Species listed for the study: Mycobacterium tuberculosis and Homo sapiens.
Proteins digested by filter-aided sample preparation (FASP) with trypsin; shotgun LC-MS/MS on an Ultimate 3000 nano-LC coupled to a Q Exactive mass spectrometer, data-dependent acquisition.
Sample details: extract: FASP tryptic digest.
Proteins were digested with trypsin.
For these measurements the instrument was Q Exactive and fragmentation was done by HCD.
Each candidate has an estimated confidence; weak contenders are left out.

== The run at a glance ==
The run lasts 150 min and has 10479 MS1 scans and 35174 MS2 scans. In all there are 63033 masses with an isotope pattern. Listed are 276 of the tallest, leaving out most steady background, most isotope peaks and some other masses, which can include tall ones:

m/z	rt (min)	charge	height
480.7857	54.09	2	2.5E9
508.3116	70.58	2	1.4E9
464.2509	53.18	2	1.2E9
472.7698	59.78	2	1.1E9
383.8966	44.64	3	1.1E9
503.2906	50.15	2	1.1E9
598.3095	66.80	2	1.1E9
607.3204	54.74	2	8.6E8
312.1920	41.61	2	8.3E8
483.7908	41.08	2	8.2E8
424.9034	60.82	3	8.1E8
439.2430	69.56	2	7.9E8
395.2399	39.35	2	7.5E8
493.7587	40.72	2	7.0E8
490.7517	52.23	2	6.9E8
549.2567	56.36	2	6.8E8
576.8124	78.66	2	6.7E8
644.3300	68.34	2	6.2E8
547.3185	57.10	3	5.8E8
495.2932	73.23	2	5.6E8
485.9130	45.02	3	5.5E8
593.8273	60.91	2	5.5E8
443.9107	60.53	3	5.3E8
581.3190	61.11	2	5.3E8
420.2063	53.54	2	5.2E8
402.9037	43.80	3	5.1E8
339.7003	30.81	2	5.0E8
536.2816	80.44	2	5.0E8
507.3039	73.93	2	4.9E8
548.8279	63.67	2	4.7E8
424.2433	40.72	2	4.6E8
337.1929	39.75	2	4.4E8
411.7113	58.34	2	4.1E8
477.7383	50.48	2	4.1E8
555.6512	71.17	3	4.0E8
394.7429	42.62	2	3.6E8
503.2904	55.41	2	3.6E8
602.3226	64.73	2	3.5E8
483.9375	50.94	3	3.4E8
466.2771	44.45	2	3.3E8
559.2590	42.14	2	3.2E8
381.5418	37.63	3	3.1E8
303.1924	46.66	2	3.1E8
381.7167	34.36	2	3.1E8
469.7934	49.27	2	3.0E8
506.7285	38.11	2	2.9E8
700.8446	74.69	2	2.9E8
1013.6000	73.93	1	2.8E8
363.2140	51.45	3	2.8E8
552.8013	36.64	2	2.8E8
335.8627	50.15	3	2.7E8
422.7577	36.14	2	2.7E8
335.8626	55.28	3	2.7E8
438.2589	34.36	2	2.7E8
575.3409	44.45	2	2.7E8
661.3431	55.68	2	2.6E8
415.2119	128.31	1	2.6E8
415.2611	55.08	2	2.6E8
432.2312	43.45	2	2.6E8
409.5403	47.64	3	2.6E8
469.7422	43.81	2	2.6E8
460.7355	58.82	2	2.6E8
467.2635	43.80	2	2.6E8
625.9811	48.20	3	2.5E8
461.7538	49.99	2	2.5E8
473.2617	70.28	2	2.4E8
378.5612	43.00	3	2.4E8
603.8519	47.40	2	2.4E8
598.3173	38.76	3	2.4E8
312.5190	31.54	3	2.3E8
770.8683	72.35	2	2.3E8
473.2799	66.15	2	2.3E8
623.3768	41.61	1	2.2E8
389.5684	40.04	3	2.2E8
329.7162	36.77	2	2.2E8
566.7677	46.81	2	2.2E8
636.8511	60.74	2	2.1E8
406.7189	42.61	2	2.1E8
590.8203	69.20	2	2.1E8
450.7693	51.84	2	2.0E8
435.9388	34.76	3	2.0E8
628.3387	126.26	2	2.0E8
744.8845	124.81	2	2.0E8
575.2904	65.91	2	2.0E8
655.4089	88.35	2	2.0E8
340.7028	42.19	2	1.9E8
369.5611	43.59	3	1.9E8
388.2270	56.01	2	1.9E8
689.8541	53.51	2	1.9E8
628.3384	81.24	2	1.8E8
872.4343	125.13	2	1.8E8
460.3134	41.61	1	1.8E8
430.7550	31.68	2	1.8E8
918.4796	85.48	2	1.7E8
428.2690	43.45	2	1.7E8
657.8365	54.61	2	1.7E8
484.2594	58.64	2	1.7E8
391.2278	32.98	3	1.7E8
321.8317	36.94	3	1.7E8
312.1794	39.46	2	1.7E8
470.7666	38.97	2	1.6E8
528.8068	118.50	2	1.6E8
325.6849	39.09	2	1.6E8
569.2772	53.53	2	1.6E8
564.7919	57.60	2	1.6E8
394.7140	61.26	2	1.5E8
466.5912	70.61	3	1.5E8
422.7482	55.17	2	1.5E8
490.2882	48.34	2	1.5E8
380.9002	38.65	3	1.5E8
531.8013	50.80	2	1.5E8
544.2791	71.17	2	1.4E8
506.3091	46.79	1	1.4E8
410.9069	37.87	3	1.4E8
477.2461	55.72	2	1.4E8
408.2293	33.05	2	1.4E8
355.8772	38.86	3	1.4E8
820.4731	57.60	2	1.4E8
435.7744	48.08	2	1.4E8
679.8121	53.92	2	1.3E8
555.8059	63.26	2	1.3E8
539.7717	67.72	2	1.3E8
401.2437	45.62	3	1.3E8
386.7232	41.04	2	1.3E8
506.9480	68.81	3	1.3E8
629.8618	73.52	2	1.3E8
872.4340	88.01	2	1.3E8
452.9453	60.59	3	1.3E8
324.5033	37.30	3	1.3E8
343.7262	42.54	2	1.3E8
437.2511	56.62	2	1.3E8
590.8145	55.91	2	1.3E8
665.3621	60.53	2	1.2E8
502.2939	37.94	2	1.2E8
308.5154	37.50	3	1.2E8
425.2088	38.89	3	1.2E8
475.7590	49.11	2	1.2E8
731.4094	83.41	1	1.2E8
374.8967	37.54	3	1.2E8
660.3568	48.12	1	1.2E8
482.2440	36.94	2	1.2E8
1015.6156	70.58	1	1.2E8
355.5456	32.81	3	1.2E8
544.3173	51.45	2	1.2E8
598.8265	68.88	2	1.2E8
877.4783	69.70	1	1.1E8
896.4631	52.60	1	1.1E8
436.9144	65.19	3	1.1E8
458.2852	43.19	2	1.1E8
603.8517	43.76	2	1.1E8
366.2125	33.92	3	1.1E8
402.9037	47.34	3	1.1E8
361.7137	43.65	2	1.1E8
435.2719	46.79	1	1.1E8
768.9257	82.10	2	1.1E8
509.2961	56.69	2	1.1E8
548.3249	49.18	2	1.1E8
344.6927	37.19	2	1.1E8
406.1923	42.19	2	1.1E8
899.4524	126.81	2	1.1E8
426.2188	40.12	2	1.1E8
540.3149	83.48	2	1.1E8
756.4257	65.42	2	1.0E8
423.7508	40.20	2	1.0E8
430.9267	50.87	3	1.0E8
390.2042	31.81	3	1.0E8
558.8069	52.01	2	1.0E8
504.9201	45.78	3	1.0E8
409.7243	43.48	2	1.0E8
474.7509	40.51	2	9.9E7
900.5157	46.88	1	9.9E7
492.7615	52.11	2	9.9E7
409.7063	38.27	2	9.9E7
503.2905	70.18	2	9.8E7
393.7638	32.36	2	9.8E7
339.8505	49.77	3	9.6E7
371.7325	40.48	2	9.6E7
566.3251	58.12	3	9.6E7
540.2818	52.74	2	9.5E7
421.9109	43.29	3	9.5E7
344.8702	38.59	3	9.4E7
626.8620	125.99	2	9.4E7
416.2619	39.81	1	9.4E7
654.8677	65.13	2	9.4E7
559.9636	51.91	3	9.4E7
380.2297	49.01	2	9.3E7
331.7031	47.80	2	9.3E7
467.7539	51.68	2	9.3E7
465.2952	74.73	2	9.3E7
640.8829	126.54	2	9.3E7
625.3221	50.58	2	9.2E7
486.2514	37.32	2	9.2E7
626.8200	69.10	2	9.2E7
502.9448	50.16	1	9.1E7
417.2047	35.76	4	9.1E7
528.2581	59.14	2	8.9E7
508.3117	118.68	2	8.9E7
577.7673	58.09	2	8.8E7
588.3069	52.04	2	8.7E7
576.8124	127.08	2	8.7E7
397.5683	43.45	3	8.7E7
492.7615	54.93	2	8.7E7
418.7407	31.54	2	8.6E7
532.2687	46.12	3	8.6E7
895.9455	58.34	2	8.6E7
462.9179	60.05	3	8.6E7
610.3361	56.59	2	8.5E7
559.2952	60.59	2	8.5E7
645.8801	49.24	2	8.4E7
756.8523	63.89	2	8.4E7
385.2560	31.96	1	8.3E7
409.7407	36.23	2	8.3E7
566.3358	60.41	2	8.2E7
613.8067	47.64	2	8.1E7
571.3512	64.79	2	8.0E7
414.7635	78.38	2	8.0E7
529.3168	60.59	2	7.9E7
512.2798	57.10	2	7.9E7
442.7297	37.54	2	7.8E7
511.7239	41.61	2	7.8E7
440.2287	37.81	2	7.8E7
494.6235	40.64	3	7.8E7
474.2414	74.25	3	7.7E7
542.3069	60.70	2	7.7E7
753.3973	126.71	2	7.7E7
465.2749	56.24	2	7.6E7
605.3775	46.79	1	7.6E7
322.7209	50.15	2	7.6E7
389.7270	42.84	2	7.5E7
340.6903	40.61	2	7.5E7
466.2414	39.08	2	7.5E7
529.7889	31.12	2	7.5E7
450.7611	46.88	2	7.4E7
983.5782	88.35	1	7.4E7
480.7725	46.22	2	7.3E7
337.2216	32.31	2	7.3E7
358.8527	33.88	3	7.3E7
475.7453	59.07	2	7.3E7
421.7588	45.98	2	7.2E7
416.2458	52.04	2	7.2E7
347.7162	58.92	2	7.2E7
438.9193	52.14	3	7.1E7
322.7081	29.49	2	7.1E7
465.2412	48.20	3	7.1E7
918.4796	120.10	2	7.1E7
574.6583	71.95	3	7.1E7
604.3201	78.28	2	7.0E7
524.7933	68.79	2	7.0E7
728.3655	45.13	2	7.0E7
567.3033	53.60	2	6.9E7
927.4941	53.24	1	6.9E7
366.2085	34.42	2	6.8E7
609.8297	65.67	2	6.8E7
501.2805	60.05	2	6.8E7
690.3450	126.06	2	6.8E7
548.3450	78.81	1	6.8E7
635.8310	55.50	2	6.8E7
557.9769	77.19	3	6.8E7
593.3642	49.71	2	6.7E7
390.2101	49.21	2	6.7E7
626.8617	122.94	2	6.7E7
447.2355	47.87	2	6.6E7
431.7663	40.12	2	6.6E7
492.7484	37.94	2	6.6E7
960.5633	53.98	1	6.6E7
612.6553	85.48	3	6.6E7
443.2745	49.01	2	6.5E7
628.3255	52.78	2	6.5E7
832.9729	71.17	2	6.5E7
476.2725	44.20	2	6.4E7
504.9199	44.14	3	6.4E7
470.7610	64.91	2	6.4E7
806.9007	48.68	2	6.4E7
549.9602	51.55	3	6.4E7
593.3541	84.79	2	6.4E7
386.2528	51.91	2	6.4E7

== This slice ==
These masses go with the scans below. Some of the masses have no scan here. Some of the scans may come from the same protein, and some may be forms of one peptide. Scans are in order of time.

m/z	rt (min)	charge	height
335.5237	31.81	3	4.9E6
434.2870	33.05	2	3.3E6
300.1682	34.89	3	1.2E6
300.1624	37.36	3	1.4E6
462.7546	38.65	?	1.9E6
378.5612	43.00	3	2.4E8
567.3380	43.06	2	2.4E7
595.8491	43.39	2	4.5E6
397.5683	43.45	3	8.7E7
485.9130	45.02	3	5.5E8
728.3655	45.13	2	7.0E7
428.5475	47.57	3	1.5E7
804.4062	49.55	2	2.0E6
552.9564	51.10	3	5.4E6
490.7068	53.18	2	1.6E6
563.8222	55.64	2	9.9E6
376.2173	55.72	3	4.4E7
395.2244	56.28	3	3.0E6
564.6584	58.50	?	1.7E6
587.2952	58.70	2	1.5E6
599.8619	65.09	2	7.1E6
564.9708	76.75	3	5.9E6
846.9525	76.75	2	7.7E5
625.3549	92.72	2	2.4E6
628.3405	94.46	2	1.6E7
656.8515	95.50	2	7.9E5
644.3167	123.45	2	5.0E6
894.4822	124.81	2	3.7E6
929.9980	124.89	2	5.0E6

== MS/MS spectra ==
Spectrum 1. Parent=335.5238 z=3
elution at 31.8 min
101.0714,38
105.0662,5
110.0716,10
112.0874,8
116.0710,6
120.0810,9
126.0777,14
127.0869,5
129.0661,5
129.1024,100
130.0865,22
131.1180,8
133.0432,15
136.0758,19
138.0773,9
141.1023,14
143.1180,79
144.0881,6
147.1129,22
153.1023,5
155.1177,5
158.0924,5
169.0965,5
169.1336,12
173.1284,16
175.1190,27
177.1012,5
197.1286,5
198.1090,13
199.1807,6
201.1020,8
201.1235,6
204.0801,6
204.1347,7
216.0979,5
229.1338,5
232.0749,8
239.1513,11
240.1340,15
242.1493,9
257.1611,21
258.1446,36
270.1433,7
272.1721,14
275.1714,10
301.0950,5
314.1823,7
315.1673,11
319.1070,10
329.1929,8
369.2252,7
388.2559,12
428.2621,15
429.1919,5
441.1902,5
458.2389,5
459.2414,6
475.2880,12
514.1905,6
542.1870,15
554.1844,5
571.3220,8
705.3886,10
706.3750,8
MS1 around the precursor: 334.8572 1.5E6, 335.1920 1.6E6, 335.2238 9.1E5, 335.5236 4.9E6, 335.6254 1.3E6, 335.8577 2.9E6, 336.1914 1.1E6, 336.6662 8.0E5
Peptide: [Carbamidomethyl]-LKC[Carbamidomethyl]ASLQK - likely; alternatively LK[Carbamidomethyl]C[Carbamidomethyl]ASLQK - unlikely
What each peak is, taking the likeliest candidate:
129.1024 → y1-H2O
143.1180 → a1
101.0714 → imm(Q)
258.1446 → y2-NH3
147.1129 → y1
130.0865 → y1-NH3
257.1611 → y2-H2O
133.0432 → imm(C(cam))
141.1023 → b2-H2O^2+
388.2559 → y3
475.2880 → y4
275.1714 → y2
319.1070 → int C[Carbamidomethyl]AS
459.2414 → b3
301.0950 → int C[Carbamidomethyl]AS-H2O

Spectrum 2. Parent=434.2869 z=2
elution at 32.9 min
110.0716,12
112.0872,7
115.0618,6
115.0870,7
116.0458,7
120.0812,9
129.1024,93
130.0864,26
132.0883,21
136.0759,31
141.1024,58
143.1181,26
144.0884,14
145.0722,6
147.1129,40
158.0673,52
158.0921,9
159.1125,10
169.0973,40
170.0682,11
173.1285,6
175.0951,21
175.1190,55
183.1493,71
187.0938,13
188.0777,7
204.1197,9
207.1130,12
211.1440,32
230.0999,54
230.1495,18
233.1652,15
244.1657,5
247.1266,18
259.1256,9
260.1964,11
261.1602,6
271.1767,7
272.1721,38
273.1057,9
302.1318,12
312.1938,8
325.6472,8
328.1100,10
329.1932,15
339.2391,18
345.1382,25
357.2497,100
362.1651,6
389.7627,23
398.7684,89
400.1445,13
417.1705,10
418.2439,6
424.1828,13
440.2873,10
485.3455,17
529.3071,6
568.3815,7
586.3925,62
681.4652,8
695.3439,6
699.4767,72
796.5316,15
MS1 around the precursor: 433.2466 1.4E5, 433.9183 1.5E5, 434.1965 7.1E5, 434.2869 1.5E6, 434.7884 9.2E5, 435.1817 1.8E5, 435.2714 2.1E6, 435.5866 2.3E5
Peptide: APLTKPLK - confident
What each peak is:
357.2497 → y3
129.1024 → y1-H2O
398.7684 → y7^2+
699.4767 → y6
586.3925 → y5
141.1024 → a2
169.0973 → b2
147.1129 → y1
130.0864 → y1-NH3
389.7627 → y7-H2O^2+
339.2391 → y3-H2O
485.3455 → y4
796.5316 → y7
260.1964 → y2
440.2873 → int PLTK
312.1938 → int PLT
681.4652 → y6-H2O
568.3815 → y5-H2O

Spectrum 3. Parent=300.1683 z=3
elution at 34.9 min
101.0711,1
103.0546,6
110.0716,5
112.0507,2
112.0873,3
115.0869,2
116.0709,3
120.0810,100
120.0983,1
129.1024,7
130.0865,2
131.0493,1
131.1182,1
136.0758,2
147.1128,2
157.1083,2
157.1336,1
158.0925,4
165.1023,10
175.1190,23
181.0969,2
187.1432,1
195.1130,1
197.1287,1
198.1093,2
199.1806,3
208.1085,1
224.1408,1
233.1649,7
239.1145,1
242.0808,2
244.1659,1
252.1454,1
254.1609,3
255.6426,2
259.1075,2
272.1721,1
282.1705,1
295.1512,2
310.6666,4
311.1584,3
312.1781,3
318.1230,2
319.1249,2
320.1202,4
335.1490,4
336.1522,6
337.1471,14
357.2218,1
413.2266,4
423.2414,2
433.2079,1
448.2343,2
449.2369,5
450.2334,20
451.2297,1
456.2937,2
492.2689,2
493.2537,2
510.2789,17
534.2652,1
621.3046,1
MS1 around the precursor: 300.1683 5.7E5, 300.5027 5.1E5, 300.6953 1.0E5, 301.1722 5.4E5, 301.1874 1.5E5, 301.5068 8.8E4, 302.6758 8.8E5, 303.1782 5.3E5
Peptide: LFQPTHR - confident
What each peak is:
120.0810 → imm(F)
175.1190 → y1
510.2789 → y4
233.1649 → a2
110.0716 → imm(H)
413.2266 → y3
158.0925 → y1-NH3
310.6666 → y5-H2O^2+
312.1781 → y2
112.0873 → imm(R-NH3)
311.1584 → y5-NH3^2+
492.2689 → y4-H2O
255.6426 → y4^2+
157.1083 → y1-H2O
198.1093 → y3-H2O^2+
295.1512 → y2-NH3
493.2537 → y4-NH3
101.0711 → imm(Q)
621.3046 → y5-NH3
239.1145 → int TH

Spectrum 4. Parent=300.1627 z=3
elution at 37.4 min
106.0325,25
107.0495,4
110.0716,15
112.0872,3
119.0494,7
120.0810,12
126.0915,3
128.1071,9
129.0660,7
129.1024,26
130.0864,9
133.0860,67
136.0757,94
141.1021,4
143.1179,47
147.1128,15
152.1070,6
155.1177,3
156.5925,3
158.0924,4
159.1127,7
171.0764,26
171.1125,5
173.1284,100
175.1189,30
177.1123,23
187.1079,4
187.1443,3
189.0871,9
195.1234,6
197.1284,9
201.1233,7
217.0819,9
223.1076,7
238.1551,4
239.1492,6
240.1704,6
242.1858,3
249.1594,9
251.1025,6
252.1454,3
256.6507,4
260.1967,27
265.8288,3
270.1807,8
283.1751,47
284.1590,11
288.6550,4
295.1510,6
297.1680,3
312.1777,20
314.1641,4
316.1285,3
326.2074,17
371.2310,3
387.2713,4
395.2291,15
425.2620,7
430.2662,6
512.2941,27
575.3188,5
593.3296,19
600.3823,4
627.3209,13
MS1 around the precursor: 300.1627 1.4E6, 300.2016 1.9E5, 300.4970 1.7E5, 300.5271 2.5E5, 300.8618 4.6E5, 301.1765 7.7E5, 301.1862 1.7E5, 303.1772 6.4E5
Peptide: GLTDSIHR - confident
What each peak is:
143.1179 → a2
175.1189 → y1
512.2941 → y4
312.1777 → y2
110.0716 → imm(H)
627.3209 → y5
425.2620 → y3
295.1510 → y2-NH3
171.1125 → b2
158.0924 → y1-NH3
256.6507 → y4^2+
314.1641 → y5^2+
156.5925 → y2^2+
112.0872 → imm(R-NH3)

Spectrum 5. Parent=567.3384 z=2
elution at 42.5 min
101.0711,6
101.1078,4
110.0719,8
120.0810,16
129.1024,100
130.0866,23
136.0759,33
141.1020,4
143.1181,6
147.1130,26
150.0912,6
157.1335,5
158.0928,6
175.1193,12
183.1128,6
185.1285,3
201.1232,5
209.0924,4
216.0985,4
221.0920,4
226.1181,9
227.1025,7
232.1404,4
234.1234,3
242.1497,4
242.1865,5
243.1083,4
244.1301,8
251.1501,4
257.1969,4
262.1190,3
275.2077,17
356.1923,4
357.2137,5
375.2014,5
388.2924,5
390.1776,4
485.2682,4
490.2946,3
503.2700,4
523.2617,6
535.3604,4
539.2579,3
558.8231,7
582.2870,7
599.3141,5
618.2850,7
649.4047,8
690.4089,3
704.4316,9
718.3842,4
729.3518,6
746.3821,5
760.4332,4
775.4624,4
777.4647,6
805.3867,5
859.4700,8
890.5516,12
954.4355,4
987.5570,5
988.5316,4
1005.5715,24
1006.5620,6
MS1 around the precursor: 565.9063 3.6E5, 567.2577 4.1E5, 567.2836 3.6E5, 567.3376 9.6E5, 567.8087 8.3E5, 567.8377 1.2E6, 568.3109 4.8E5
Peptide: KDLQNFLKK - confident
What each peak is:
129.1024 → y1-H2O
147.1130 → y1
1005.5715 → y8
130.0866 → y1-NH3
275.2077 → y2
120.0810 → imm(F)
890.5516 → y7
226.1181 → b2-H2O
244.1301 → b2
649.4047 → y5
859.4700 → b7
582.2870 → b5-NH3
558.8231 → precursor-NH3^2+
227.1025 → b2-NH3
777.4647 → y6
101.0711 → imm(Q)
729.3518 → b6-NH3
746.3821 → b6
242.1865 → int LK
987.5570 → b8
357.2137 → b3
388.2924 → y3
375.2014 → int NFL
599.3141 → b5
242.1497 → int LQ
257.1969 → y2-H2O
101.1078 → a1
390.1776 → int QNF
243.1083 → int QN
356.1923 → int LQN
485.2682 → b4
535.3604 → y4
718.3842 → a6
760.4332 → y6-NH3
234.1234 → int NF-CO
262.1190 → int NF

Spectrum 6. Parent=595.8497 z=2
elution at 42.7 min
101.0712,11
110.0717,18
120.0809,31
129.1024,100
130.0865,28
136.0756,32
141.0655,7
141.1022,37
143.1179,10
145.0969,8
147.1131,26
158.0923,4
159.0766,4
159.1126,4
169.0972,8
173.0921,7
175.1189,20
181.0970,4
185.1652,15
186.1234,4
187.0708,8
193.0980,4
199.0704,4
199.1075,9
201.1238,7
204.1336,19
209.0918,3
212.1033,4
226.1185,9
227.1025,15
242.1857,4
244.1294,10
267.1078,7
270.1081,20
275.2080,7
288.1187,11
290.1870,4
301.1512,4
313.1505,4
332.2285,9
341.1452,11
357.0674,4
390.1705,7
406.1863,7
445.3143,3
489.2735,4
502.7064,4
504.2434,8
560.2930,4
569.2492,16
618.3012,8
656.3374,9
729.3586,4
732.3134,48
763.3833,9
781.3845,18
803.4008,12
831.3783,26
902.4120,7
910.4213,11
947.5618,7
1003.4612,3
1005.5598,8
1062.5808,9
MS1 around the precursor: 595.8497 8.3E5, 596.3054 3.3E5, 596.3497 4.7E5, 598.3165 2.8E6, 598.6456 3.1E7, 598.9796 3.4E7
Relative to scan 5, this peptide measures about 57.02 Da heavier. The peaks in common include scan 5's b2 and y1. Moved by the same mass: scan 5's y2 to 332.2285, y3 to 445.3143, y7 to 947.5618, y8 to 1062.5808.
Peptide: KDLQNFLK[Carbamidomethyl]K - likely
What each peak is:
129.1024 → y1-H2O
120.0809 → imm(F)
130.0865 → y1-NH3
147.1131 → y1
227.1025 → b2-NH3
101.0712 → imm(Q)
244.1294 → b2
332.2285 → y2
1062.5808 → y8
226.1185 → b2-H2O
947.5618 → y7
729.3586 → b6-NH3
445.3143 → y3

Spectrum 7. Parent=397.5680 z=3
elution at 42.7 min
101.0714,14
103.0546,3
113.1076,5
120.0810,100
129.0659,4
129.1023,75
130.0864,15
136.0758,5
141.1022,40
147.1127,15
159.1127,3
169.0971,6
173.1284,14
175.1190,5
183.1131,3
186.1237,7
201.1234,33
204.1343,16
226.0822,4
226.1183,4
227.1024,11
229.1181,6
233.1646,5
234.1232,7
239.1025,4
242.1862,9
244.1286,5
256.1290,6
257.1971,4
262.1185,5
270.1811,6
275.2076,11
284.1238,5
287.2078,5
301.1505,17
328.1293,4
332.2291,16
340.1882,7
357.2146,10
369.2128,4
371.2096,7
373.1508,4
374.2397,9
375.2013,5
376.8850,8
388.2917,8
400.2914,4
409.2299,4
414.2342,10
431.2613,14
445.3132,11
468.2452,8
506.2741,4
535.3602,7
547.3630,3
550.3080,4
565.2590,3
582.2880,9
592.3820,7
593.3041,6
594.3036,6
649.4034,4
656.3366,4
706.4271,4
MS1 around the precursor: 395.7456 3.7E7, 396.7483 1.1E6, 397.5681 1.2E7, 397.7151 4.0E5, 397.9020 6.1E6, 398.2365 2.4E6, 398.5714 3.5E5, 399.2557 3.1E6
Peptide: [Carbamidomethyl]-KDLQNFLKK - unlikely; alternatively K[Carbamidomethyl]DLQNFLKK - unlikely; alternatively KDLQNFLK[Carbamidomethyl]K - unlikely
What each peak is, taking the likeliest candidate:
120.0810 → imm(F)
129.1023 → y1-H2O
301.1505 → b2
147.1127 → y1
130.0864 → y1-NH3
101.0714 → imm(Q)
275.2076 → y2
414.2342 → b3
388.2917 → y3
535.3602 → y4
186.1237 → b1
375.2013 → int NFL
284.1238 → b2-NH3
649.4034 → y5
656.3366 → b5
257.1971 → y2-H2O

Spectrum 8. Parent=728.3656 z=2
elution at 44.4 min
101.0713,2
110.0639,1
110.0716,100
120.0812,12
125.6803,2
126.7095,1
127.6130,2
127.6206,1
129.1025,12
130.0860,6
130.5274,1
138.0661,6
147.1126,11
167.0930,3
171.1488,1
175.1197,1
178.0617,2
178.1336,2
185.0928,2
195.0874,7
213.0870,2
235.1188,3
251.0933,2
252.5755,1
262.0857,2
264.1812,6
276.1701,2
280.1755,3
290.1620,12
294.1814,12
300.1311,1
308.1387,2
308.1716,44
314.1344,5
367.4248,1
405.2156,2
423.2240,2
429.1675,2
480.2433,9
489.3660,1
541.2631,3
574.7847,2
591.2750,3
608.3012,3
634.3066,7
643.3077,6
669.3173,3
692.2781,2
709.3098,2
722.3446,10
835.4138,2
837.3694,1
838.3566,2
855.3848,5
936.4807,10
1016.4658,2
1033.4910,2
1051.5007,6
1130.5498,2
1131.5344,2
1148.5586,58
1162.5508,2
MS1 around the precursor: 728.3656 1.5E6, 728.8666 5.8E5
Peptide: LGHPDTLNQGEFK - confident
What each peak is:
110.0716 → imm(H)
1148.5586 → y10
308.1716 → b3
294.1814 → y2
129.1025 → y1-H2O
290.1620 → b3-H2O
120.0812 → imm(F)
147.1126 → y1
936.4807 → y8
722.3446 → y6
480.2433 → y4
195.0874 → int GH
634.3066 → y11-H2O^2+
1051.5007 → y9
643.3077 → y11^2+
130.0860 → y1-NH3
314.1344 → int PDT
167.0930 → int GH-CO
235.1188 → int HP
541.2631 → int PDTLN
280.1755 → a3
591.2750 → y5-NH3
669.3173 → int PDTLNQ
608.3012 → y5
1162.5508 → b11
213.0870 → int PD
185.0928 → int PD-CO
405.2156 → y3-H2O
1131.5344 → y10-NH3
1130.5498 → y10-H2O
574.7847 → y10^2+
276.1701 → y2-H2O
423.2240 → y3
1016.4658 → b10-NH3
1033.4910 → b10
101.0713 → imm(Q)
300.1311 → int NQG

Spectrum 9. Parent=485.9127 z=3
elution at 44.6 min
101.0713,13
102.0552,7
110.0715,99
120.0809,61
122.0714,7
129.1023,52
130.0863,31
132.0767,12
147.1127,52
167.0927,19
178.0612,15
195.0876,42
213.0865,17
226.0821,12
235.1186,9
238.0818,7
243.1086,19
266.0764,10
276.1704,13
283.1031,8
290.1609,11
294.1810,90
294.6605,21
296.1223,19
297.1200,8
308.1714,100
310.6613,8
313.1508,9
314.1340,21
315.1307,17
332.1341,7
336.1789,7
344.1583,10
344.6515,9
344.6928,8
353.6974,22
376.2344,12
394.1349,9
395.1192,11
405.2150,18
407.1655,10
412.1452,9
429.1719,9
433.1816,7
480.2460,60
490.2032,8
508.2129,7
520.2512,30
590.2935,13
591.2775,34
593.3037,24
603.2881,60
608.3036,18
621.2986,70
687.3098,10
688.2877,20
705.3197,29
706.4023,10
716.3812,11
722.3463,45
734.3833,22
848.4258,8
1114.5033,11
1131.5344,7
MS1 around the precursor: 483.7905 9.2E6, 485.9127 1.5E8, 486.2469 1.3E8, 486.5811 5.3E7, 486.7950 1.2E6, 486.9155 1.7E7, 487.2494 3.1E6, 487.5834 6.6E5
Same neutral mass as scan 8, at another charge and at about the same time. The peaks in common include scan 8's b3, y1, y2, y4, y5 and y6.
Peptide: LGHPDTLNQGEFK - confident
What each peak is:
308.1714 → b3
110.0715 → imm(H)
294.1810 → y2
621.2986 → b6
120.0809 → imm(F)
603.2881 → b6-H2O
480.2460 → y4
147.1127 → y1
129.1023 → y1-H2O
722.3463 → y6
195.0876 → int GH
591.2775 → y5-NH3
130.0863 → y1-NH3
520.2512 → b5
705.3197 → y6-NH3
593.3037 → a6
734.3833 → b7
314.1340 → int PDT
243.1086 → int NQ
296.1223 → int PDT-H2O
167.0927 → int GH-CO
405.2150 → y3-H2O
608.3036 → y5
213.0865 → int PD
315.1307 → int QGE
276.1704 → y2-H2O
101.0713 → imm(Q)
590.2935 → y5-H2O
290.1609 → b3-H2O
407.1655 → int GHPD
235.1186 → int HP
429.1719 → int NQGE
848.4258 → b8
297.1200 → int QGE-H2O
1131.5344 → y10-NH3
102.0552 → imm(E)

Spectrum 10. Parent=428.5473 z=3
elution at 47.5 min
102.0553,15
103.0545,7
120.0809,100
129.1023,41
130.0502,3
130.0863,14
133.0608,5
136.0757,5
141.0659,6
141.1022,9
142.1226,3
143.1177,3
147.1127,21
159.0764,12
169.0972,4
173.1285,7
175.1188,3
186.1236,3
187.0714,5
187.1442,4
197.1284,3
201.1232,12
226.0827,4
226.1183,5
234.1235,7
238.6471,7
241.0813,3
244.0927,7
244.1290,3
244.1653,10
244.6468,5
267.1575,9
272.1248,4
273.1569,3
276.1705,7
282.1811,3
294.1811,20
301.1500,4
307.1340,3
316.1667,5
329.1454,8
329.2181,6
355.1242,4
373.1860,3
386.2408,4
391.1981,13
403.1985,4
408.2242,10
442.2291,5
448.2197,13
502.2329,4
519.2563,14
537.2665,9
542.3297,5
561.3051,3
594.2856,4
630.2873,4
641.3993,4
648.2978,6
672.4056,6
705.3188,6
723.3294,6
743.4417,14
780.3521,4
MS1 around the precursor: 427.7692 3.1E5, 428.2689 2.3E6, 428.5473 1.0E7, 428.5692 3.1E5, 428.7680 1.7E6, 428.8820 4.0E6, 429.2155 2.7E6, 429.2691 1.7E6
Peptide: [Carbamidomethyl]-FKDLGEENFK - possible; alternatively FKDLGE[Carbamidomethyl]ENFK - unlikely; alternatively FKD[Carbamidomethyl]LGEENFK - unlikely
What each peak is, taking the likeliest candidate:
120.0809 → imm(F)
129.1023 → y1-H2O
147.1127 → y1
294.1811 → y2
102.0553 → imm(E)
519.2563 → y4-H2O
130.0863 → y1-NH3
391.1981 → y3-NH3
448.2197 → b3
159.0764 → int GE-CO
408.2242 → y3
537.2665 → y4
276.1705 → y2-H2O
244.0927 → int EN
648.2978 → y5-H2O
705.3188 → y6-H2O
723.3294 → y6
187.0714 → int GE
316.1667 → b2-NH3
301.1500 → b5-NH3^2+
226.0827 → int EN-H2O
244.1290 → int KD
561.3051 → b4

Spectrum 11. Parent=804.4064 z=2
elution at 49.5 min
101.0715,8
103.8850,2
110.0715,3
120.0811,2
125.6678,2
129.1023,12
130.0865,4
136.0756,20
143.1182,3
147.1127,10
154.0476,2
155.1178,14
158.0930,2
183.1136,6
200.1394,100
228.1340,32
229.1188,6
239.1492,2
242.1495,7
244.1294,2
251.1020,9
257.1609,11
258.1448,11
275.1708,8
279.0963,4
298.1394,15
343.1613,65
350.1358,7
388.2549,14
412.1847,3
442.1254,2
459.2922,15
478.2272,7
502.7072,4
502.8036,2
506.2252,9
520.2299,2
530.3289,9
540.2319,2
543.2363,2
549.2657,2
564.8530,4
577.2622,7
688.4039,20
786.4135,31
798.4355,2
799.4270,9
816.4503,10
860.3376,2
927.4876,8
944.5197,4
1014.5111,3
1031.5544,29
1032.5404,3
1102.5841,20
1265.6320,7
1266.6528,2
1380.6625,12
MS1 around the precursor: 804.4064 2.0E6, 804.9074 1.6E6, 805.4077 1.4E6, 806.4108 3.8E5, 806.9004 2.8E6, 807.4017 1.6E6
Peptide: [Carbamidomethyl]-GLDYASQQGTAALQK - likely
What each peak is:
200.1394 → a2
343.1613 → b3
228.1340 → b2
1031.5544 → y10
688.4039 → y7
1102.5841 → y11
136.0756 → imm(Y)
459.2922 → y4
388.2549 → y3
129.1023 → y1-H2O
1380.6625 → y13
258.1448 → y2-NH3
257.1609 → y2-H2O
816.4503 → y8
147.1127 → y1
530.3289 → y5
799.4270 → y8-NH3
251.1020 → int DY-CO
506.2252 → b4
275.1708 → y2
101.0715 → imm(Q)
927.4876 → y9-NH3
242.1495 → int LQ
350.1358 → int DYA
478.2272 → a4
577.2622 → b5
229.1188 → int LD
944.5197 → y9
130.0865 → y1-NH3
279.0963 → int DY
1014.5111 → y10-NH3
244.1294 → int TAA
549.2657 → a5

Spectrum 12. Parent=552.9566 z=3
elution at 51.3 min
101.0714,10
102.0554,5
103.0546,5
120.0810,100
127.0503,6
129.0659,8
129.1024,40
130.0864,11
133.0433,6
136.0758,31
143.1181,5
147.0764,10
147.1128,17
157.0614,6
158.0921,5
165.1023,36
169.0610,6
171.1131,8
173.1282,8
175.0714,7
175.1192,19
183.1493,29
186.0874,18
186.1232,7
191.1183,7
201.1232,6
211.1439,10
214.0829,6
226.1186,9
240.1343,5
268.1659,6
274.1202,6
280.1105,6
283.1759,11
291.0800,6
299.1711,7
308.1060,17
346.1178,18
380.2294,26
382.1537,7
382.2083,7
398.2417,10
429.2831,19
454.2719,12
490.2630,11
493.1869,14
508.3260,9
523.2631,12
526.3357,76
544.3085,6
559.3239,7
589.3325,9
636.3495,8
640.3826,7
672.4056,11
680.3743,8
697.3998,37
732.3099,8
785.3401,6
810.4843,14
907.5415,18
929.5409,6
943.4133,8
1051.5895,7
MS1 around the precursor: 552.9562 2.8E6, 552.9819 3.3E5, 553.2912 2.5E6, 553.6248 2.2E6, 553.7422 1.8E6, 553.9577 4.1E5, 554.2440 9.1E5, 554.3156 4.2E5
Peptide: FC[Carbamidomethyl]GQLGSPLGNPPGKK - confident
What each peak is:
120.0810 → imm(F)
526.3357 → y5
129.1024 → y1-H2O
697.3998 → y7
183.1493 → int PL-CO
380.2294 → int PPGK
429.2831 → y4
346.1178 → int C[Carbamidomethyl]GQ
907.5415 → y9
186.0874 → int GQ
147.1128 → y1
308.1060 → b2
493.1869 → b4
810.4843 → y8
454.2719 → y9^2+
130.0864 → y1-NH3
283.1759 → int PGK
211.1439 → int PL
101.0714 → imm(Q)
732.3099 → b7-H2O
171.1131 → int LG
680.3743 → y7-NH3
186.1232 → int GK
382.2083 → int PLGN
640.3826 → y6
1051.5895 → y11
299.1711 → int GQL
133.0433 → imm(C(cam))
280.1105 → a2
268.1659 → int PLG
158.0921 → int GQ-CO
143.1181 → int LG-CO

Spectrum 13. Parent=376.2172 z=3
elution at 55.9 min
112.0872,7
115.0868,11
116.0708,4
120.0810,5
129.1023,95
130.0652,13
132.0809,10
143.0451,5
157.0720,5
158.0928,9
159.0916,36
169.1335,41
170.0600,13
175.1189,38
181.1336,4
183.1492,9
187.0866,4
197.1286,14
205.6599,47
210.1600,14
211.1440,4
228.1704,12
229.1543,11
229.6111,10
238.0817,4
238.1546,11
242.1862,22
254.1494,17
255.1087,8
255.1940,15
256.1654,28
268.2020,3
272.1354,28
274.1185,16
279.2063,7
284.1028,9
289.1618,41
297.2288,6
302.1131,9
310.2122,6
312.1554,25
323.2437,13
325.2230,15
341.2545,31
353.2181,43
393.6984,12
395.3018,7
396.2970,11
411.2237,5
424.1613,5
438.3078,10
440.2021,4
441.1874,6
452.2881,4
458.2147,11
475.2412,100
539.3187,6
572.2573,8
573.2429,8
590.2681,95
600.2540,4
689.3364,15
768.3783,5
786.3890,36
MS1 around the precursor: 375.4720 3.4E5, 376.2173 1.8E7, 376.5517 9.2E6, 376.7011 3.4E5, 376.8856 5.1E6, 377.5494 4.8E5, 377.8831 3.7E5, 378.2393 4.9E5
Peptide: IKVPVDWNR - confident
What each peak is:
475.2412 → y3
590.2681 → y4
169.1335 → int VP-CO
289.1618 → y2
175.1189 → y1
159.0916 → imm(W)
786.3890 → y6
341.2545 → b3
272.1354 → y2-NH3
312.1554 → int PVD
242.1862 → b2
274.1185 → int DW-CO
325.2230 → int KVP
689.3364 → y5
197.1286 → int VP
323.2437 → b3-H2O
228.1704 → int KV
393.6984 → y6^2+
458.2147 → y3-NH3
438.3078 → b4
229.6111 → y3-NH3^2+
302.1131 → int DW
158.0928 → y1-NH3
572.2573 → y4-H2O
573.2429 → y4-NH3
112.0872 → imm(R-NH3)
411.2237 → int VPVD
768.3783 → y6-H2O
211.1440 → b4-NH3^2+

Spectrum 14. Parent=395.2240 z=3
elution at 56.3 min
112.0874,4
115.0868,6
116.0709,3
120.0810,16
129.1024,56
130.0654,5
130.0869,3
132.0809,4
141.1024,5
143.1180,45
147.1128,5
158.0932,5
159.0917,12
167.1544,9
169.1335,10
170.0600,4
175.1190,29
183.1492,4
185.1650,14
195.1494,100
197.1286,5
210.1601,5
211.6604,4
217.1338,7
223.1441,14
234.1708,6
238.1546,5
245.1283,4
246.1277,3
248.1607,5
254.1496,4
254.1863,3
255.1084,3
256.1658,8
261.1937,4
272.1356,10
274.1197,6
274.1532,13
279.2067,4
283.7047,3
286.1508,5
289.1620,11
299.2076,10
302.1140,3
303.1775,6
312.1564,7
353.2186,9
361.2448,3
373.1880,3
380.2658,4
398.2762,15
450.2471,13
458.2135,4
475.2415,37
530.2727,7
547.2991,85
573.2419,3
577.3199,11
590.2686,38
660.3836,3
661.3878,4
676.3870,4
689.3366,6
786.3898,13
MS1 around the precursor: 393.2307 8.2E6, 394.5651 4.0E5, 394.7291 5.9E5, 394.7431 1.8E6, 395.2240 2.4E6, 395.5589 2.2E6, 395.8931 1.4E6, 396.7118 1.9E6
Peptide: [Carbamidomethyl]-IKVPVDWNR - possible; alternatively IK[Carbamidomethyl]VPVDWNR - unlikely
What each peak is, taking the likeliest candidate:
143.1180 → a1
590.2686 → y4
475.2415 → y3
175.1190 → y1
398.2762 → b3
786.3898 → y6
159.0917 → imm(W)
289.1620 → y2
299.2076 → b2
272.1356 → y2-NH3
312.1564 → int PVD
689.3366 → y5
158.0932 → y1-NH3
141.1024 → b2-H2O^2+
458.2135 → y3-NH3
380.2658 → b3-H2O
112.0874 → imm(R-NH3)
573.2419 → y4-NH3

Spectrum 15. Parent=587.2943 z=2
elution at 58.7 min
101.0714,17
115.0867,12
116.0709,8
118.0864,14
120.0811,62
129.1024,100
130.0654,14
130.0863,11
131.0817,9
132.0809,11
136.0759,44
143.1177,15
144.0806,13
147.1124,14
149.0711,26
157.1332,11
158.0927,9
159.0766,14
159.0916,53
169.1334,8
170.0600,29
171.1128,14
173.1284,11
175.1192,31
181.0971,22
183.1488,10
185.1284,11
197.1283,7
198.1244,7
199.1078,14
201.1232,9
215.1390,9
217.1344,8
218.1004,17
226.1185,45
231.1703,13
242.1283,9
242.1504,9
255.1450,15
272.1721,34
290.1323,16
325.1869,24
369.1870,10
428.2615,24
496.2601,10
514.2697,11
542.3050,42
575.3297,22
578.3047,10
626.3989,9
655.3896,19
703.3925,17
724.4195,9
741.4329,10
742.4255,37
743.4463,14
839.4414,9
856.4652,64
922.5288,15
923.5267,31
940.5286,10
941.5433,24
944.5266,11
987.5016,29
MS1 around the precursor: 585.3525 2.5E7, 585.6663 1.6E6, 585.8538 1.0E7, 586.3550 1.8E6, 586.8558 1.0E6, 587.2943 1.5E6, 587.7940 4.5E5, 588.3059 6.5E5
Peptide: WMNSLGVNPR - confident
What each peak is:
856.4652 → y8
159.0916 → imm(W)
542.3050 → y5
742.4255 → y7
272.1721 → y2
175.1192 → y1
987.5016 → y9
655.3896 → y6
290.1323 → a2
255.1450 → y2-NH3
369.1870 → y3-NH3
839.4414 → y8-NH3
158.0927 → y1-NH3

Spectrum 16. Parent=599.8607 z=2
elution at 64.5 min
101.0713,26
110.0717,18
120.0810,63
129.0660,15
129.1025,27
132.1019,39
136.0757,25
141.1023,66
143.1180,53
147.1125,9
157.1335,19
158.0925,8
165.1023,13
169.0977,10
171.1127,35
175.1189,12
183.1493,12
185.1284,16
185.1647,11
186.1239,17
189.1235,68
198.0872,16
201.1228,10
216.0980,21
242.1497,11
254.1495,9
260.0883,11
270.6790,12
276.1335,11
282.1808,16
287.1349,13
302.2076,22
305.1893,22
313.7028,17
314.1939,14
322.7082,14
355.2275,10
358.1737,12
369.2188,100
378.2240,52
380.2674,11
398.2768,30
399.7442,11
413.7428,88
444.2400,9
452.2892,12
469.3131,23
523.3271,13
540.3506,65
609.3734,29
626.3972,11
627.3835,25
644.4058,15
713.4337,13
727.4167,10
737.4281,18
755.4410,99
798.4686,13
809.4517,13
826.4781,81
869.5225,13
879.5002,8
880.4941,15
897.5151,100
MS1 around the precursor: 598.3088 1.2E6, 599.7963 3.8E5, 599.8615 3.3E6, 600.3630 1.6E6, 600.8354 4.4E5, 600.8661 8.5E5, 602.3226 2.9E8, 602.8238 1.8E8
Peptide: [Carbamidomethyl]-KLVAASQAALGL - likely; alternatively K[Carbamidomethyl]LVAASQAALGL - unlikely
What each peak is, taking the likeliest candidate:
897.5151 → b9
369.2188 → b7-H2O^2+
755.4410 → b7
413.7428 → b8^2+
826.4781 → b8
189.1235 → y2
540.3506 → b5
378.2240 → b7^2+
132.1019 → y1
171.1127 → y2-H2O
398.2768 → b3
609.3734 → b6-H2O
101.0713 → imm(Q)
627.3835 → b6
469.3131 → b4
305.1893 → b6-H2O^2+
302.2076 → y3
216.0980 → int SQ
157.1335 → int AL-CO
737.4281 → b7-H2O
186.1239 → b1
282.1808 → b2-NH3
185.1284 → int AL
198.0872 → int SQ-H2O
880.4941 → b9-NH3
314.1939 → b6^2+
523.3271 → b5-NH3
869.5225 → a9
287.1349 → int ASQ
809.4517 → b8-NH3
358.1737 → int AASQ
452.2892 → b4-NH3
380.2674 → b3-H2O
242.1497 → int VAA
879.5002 → b9-H2O

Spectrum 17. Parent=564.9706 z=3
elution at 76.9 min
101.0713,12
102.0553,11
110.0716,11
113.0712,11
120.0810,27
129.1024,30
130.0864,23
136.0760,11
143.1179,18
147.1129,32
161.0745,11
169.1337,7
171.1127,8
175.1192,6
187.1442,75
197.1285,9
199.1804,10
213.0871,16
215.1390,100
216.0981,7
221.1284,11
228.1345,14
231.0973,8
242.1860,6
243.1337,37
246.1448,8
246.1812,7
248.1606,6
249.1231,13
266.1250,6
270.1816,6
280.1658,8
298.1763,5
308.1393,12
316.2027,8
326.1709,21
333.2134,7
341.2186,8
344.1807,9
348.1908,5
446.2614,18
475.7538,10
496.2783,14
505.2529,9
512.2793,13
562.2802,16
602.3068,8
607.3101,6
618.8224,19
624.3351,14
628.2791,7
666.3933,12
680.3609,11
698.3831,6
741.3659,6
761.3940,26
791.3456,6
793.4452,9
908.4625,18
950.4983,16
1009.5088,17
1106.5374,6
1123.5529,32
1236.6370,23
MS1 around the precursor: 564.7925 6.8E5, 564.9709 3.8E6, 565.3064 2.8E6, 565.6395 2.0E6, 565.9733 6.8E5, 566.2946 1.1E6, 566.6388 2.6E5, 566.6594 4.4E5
Peptide: IETIINTFHQYSVK - confident
What each peak is:
215.1390 → a2
243.1337 → b2
147.1129 → y1
1123.5529 → y9
129.1024 → y1-H2O
120.0810 → imm(F)
761.3940 → y6
1236.6370 → y10
130.0864 → y1-NH3
326.1709 → b3-H2O
618.8224 → y10^2+
908.4625 → y7
1009.5088 → y8
213.0871 → int ET-H2O
562.2802 → y9^2+
624.3351 → y5
496.2783 → y4
228.1345 → int IN
249.1231 → int TF
101.0713 → imm(Q)
136.0760 → imm(Y)
221.1284 → int TF-CO
102.0553 → imm(E)
110.0716 → imm(H)
344.1807 → b3
341.2186 → int IIN
231.0973 → int ET
333.2134 → y3
216.0981 → int NT
246.1812 → y2
266.1250 → int HQ
607.3101 → y5-NH3

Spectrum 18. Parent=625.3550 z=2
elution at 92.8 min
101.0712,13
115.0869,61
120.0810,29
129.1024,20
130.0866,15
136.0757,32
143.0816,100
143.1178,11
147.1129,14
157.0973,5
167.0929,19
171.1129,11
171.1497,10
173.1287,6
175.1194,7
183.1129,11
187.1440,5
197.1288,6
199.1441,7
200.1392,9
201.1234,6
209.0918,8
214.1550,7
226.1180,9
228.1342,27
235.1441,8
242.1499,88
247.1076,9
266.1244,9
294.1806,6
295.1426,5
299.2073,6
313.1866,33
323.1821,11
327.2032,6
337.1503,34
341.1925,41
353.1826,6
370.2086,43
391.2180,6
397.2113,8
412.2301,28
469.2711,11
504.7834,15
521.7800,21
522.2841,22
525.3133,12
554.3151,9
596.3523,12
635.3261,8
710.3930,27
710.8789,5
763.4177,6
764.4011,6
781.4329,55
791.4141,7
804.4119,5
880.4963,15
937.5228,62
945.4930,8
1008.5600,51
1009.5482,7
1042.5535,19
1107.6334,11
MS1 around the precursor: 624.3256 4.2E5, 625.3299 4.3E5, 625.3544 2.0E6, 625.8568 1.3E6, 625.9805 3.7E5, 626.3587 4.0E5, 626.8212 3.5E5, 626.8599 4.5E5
Peptide: LGAAPPPAK[Carbamidomethyl]GSAR - unlikely
What each peak is:
242.1499 → b3
937.5228 → y9
1008.5600 → y10
313.1866 → b4
504.7834 → y10^2+
143.1178 → a2
171.1129 → b2
214.1550 → a3
175.1194 → y1

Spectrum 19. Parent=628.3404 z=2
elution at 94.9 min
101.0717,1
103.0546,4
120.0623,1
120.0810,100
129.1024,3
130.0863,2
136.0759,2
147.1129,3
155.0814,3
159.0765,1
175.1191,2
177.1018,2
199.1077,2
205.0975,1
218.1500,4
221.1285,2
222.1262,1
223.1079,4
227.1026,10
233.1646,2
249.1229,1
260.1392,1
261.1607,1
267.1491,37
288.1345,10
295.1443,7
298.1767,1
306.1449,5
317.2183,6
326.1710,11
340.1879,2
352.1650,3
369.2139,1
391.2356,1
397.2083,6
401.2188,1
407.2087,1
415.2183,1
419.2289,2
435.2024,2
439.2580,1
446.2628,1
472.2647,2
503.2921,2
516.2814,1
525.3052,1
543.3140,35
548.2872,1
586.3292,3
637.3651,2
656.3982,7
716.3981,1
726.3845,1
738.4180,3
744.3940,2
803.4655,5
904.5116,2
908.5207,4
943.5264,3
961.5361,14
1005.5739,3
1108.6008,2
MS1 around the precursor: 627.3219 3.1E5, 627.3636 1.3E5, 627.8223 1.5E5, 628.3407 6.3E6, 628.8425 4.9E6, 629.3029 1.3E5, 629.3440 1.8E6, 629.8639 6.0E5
Peptide: FFGTFLPEVAK - confident
What each peak is:
120.0810 → imm(F)
267.1491 → a2
543.3140 → y5
961.5361 → y9
326.1710 → int PEV
227.1026 → int PE
288.1345 → int FGT-H2O
295.1443 → b2
656.3982 → y6
317.2183 → y3
397.2083 → int PEVA
803.4655 → y7
306.1449 → int FGT
218.1500 → y2
129.1024 → y1-H2O
147.1129 → y1
943.5264 → y9-H2O
352.1650 → b3
177.1018 → int FG-CO
472.2647 → y9-H2O^2+
904.5116 → y8
199.1077 → int PE-CO
419.2289 → int GTFL
435.2024 → b4-H2O
1108.6008 → y10
130.0863 → y1-NH3
221.1285 → int TF-CO
340.1879 → int LPE
233.1646 → int FL-CO
205.0975 → int FG
261.1607 → int FL
159.0765 → int GT
249.1229 → int TF
446.2628 → y4
525.3052 → y5-H2O
439.2580 → int LPEV

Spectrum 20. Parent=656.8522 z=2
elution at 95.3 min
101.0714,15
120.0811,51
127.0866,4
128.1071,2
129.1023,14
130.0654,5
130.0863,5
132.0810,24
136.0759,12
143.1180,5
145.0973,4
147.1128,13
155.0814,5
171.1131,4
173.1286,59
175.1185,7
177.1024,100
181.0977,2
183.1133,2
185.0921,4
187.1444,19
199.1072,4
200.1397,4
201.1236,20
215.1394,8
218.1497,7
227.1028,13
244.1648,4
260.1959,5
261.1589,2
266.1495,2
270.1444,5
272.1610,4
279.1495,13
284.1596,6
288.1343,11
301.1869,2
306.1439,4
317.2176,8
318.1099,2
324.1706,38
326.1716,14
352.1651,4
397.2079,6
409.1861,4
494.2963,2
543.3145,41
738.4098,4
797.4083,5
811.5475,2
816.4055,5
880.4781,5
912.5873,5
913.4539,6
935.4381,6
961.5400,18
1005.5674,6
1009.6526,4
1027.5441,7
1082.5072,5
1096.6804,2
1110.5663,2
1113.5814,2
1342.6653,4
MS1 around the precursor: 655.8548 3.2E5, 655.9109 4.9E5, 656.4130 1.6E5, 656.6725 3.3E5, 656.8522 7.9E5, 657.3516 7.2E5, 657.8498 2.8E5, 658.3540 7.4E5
Compared with scan 19, this peptide measures about 57.02 Da heavier. The peaks in common include that scan's y1, y2, y3, y5 and y9. Moved by the same mass: scan 19's b2 to 352.1651, b3 to 409.1861.
Peptide: [Carbamidomethyl]-FFGTFLPEVAK - likely
What each peak is:
177.1024 → a1
120.0811 → imm(F)
543.3145 → y5
324.1706 → a2
201.1236 → y2-NH3
961.5400 → y9
129.1023 → y1-H2O
326.1716 → int PEV
147.1128 → y1
227.1028 → int PE
288.1343 → int FGT-H2O
317.2176 → y3
218.1497 → y2
397.2079 → int PEVA
143.1180 → int VA-CO
130.0863 → y1-NH3
352.1651 → b2
200.1397 → y2-H2O
171.1131 → int VA
272.1610 → y5^2+
306.1439 → int FGT
199.1072 → int PE-CO
409.1861 → b3
261.1589 → int FL

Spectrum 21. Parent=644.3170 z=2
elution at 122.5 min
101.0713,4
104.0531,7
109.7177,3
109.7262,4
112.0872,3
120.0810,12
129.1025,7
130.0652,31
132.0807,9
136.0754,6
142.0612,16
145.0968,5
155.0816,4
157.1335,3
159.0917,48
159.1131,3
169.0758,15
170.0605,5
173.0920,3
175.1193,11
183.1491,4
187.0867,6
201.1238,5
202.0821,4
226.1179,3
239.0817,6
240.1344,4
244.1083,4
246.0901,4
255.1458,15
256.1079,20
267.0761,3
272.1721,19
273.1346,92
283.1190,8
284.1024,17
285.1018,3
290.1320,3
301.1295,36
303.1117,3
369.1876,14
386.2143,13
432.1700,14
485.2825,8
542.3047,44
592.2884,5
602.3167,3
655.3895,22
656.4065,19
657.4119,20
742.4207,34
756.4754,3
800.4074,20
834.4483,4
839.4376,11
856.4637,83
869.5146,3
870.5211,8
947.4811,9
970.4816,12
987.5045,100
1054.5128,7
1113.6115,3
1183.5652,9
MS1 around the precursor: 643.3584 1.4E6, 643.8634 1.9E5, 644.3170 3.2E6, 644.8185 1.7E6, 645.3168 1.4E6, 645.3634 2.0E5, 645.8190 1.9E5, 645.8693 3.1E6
Relative to scan 15, the neutral mass is about 114.05 Da heavier. Recurring here: that scan's y1, y2, y5, y6, y7, y8 and y9.
Peptide: NWMNSLGVNPR - confident
What each peak is:
987.5045 → y9
273.1346 → a2
856.4637 → y8
159.0917 → imm(W)
542.3047 → y5
301.1295 → b2
742.4207 → y7
655.3895 → y6
272.1721 → y2
284.1024 → b2-NH3
255.1458 → y2-NH3
432.1700 → b3
369.1876 → y3-NH3
386.2143 → y3
970.4816 → y9-NH3
839.4376 → y8-NH3
175.1193 → y1
283.1190 → b2-H2O
485.2825 → y4
104.0531 → imm(M)
201.1238 → int SL
202.0821 → int NS
246.0901 → int MN
112.0872 → imm(R-NH3)

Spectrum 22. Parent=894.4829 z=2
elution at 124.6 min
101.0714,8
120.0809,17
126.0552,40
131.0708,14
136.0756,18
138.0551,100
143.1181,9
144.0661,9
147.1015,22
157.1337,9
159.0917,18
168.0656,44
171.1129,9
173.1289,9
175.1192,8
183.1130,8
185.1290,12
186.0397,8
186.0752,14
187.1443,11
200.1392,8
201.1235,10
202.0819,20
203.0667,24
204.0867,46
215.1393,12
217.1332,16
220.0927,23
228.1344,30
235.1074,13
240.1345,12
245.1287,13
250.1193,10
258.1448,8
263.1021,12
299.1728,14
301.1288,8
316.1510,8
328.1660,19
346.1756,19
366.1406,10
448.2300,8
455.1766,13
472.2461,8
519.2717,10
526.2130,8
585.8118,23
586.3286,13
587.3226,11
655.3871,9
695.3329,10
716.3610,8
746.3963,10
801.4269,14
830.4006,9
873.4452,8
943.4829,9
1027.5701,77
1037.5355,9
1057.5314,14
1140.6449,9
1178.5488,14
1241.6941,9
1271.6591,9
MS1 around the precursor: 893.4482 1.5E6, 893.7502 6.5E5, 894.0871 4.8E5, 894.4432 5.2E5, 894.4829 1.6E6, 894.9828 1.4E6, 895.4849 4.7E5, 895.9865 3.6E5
Peptide: LTPFTIQENLNLALNS - possible
What each peak is:
203.0667 → y2-NH3
220.0927 → y2
202.0819 → y2-H2O
120.0809 → imm(F)
215.1393 → b2
187.1443 → a2
655.3871 → b6-H2O
1271.6591 → b11
101.0714 → imm(Q)
316.1510 → y3-NH3

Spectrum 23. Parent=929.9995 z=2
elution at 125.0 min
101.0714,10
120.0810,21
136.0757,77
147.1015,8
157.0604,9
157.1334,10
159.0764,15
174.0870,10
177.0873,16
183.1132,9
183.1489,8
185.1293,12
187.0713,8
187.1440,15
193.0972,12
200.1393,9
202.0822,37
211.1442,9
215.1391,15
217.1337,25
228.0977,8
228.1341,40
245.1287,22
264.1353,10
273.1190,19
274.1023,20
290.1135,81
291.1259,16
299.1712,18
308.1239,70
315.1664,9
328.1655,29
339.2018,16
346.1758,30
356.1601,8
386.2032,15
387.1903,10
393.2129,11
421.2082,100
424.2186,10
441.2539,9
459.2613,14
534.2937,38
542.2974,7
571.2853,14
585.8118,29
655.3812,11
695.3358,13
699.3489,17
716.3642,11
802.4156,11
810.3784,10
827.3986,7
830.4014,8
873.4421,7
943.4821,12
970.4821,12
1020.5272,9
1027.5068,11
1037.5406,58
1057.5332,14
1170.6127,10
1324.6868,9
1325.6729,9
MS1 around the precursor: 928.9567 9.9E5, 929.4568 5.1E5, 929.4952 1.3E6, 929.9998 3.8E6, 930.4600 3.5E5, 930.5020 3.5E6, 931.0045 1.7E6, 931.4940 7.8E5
Peptide: LTPFTIQENLNLALNSA - probable
What each peak is:
120.0810 → imm(F)
274.1023 → y3-NH3
273.1190 → y3-H2O
291.1259 → y3
177.0873 → y2
215.1391 → b2
386.2032 → y4-H2O
187.1440 → a2
159.0764 → y2-H2O
459.2613 → b4
1027.5068 → b9-NH3
655.3812 → b6-H2O
387.1903 → y4-NH3
101.0714 → imm(Q)
441.2539 → b4-H2O
542.2974 → b5-H2O

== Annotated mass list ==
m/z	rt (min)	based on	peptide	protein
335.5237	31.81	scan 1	[Carbamidomethyl]-LKC[Carbamidomethyl]ASLQK (uncertain)	ALB, if the peptide is right
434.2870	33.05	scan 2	APLTKPLK	CRP
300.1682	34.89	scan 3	LFQPTHR	LPO
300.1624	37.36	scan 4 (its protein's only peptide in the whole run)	GLTDSIHR	CD53 (rests on one peptide)
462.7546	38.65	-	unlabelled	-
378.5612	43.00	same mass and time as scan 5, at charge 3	KDLQNFLKK	S100A9
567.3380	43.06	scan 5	KDLQNFLKK	S100A9
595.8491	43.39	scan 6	KDLQNFLK[Carbamidomethyl]K (uncertain)	S100A9, if the peptide is right
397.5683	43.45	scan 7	[Carbamidomethyl]-KDLQNFLKK (only a guess)	S100A9, if the peptide is right
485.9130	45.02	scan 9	LGHPDTLNQGEFK	S100A9
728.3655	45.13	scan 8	LGHPDTLNQGEFK	S100A9
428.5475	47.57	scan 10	[Carbamidomethyl]-FKDLGEENFK (uncertain)	ALB, if the peptide is right
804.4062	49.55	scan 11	[Carbamidomethyl]-GLDYASQQGTAALQK (uncertain)	BPI, if the peptide is right
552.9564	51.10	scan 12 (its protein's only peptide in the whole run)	FC[Carbamidomethyl]GQLGSPLGNPPGKK	C1R (rests on one peptide)
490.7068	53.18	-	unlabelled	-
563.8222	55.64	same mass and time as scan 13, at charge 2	IKVPVDWNR	LCP1
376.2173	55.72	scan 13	IKVPVDWNR	LCP1
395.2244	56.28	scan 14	[Carbamidomethyl]-IKVPVDWNR (only a guess)	LCP1, if the peptide is right
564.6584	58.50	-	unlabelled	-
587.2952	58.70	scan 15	WMNSLGVNPR	LCP1
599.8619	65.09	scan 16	[Carbamidomethyl]-KLVAASQAALGL (site uncertain)	ALB
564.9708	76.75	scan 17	IETIINTFHQYSVK	S100A9
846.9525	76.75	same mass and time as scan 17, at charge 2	IETIINTFHQYSVK	S100A9
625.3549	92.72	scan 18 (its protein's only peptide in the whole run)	LGAAPPPAK[Carbamidomethyl]GSAR (only a guess)	VPS18, if the peptide is right (rests on one peptide)
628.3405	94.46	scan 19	FFGTFLPEVAK	BPI
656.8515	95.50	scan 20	[Carbamidomethyl]-FFGTFLPEVAK (uncertain)	BPI, if the peptide is right
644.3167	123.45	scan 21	NWMNSLGVNPR	LCP1
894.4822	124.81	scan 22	LTPFTIQENLNLALNS (uncertain)	LCP1, if the peptide is right
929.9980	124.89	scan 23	LTPFTIQENLNLALNSA	LCP1

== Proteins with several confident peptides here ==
- Scans 5, 8, 9 and 17: 3 peptides of Protein S100-A9 (S100A9, P06702). These scans cover residues 12-38 and 43-51 of its 114 residues. Scans 6 and 7 may belong here too.
- Scans 13, 15, 21 and 23: 4 peptides of Plastin-2 (LCP1, P13796). These scans cover residues 185-201, 402-412 and 433-441 of its 627 residues. Scans 14 and 22 may belong here too.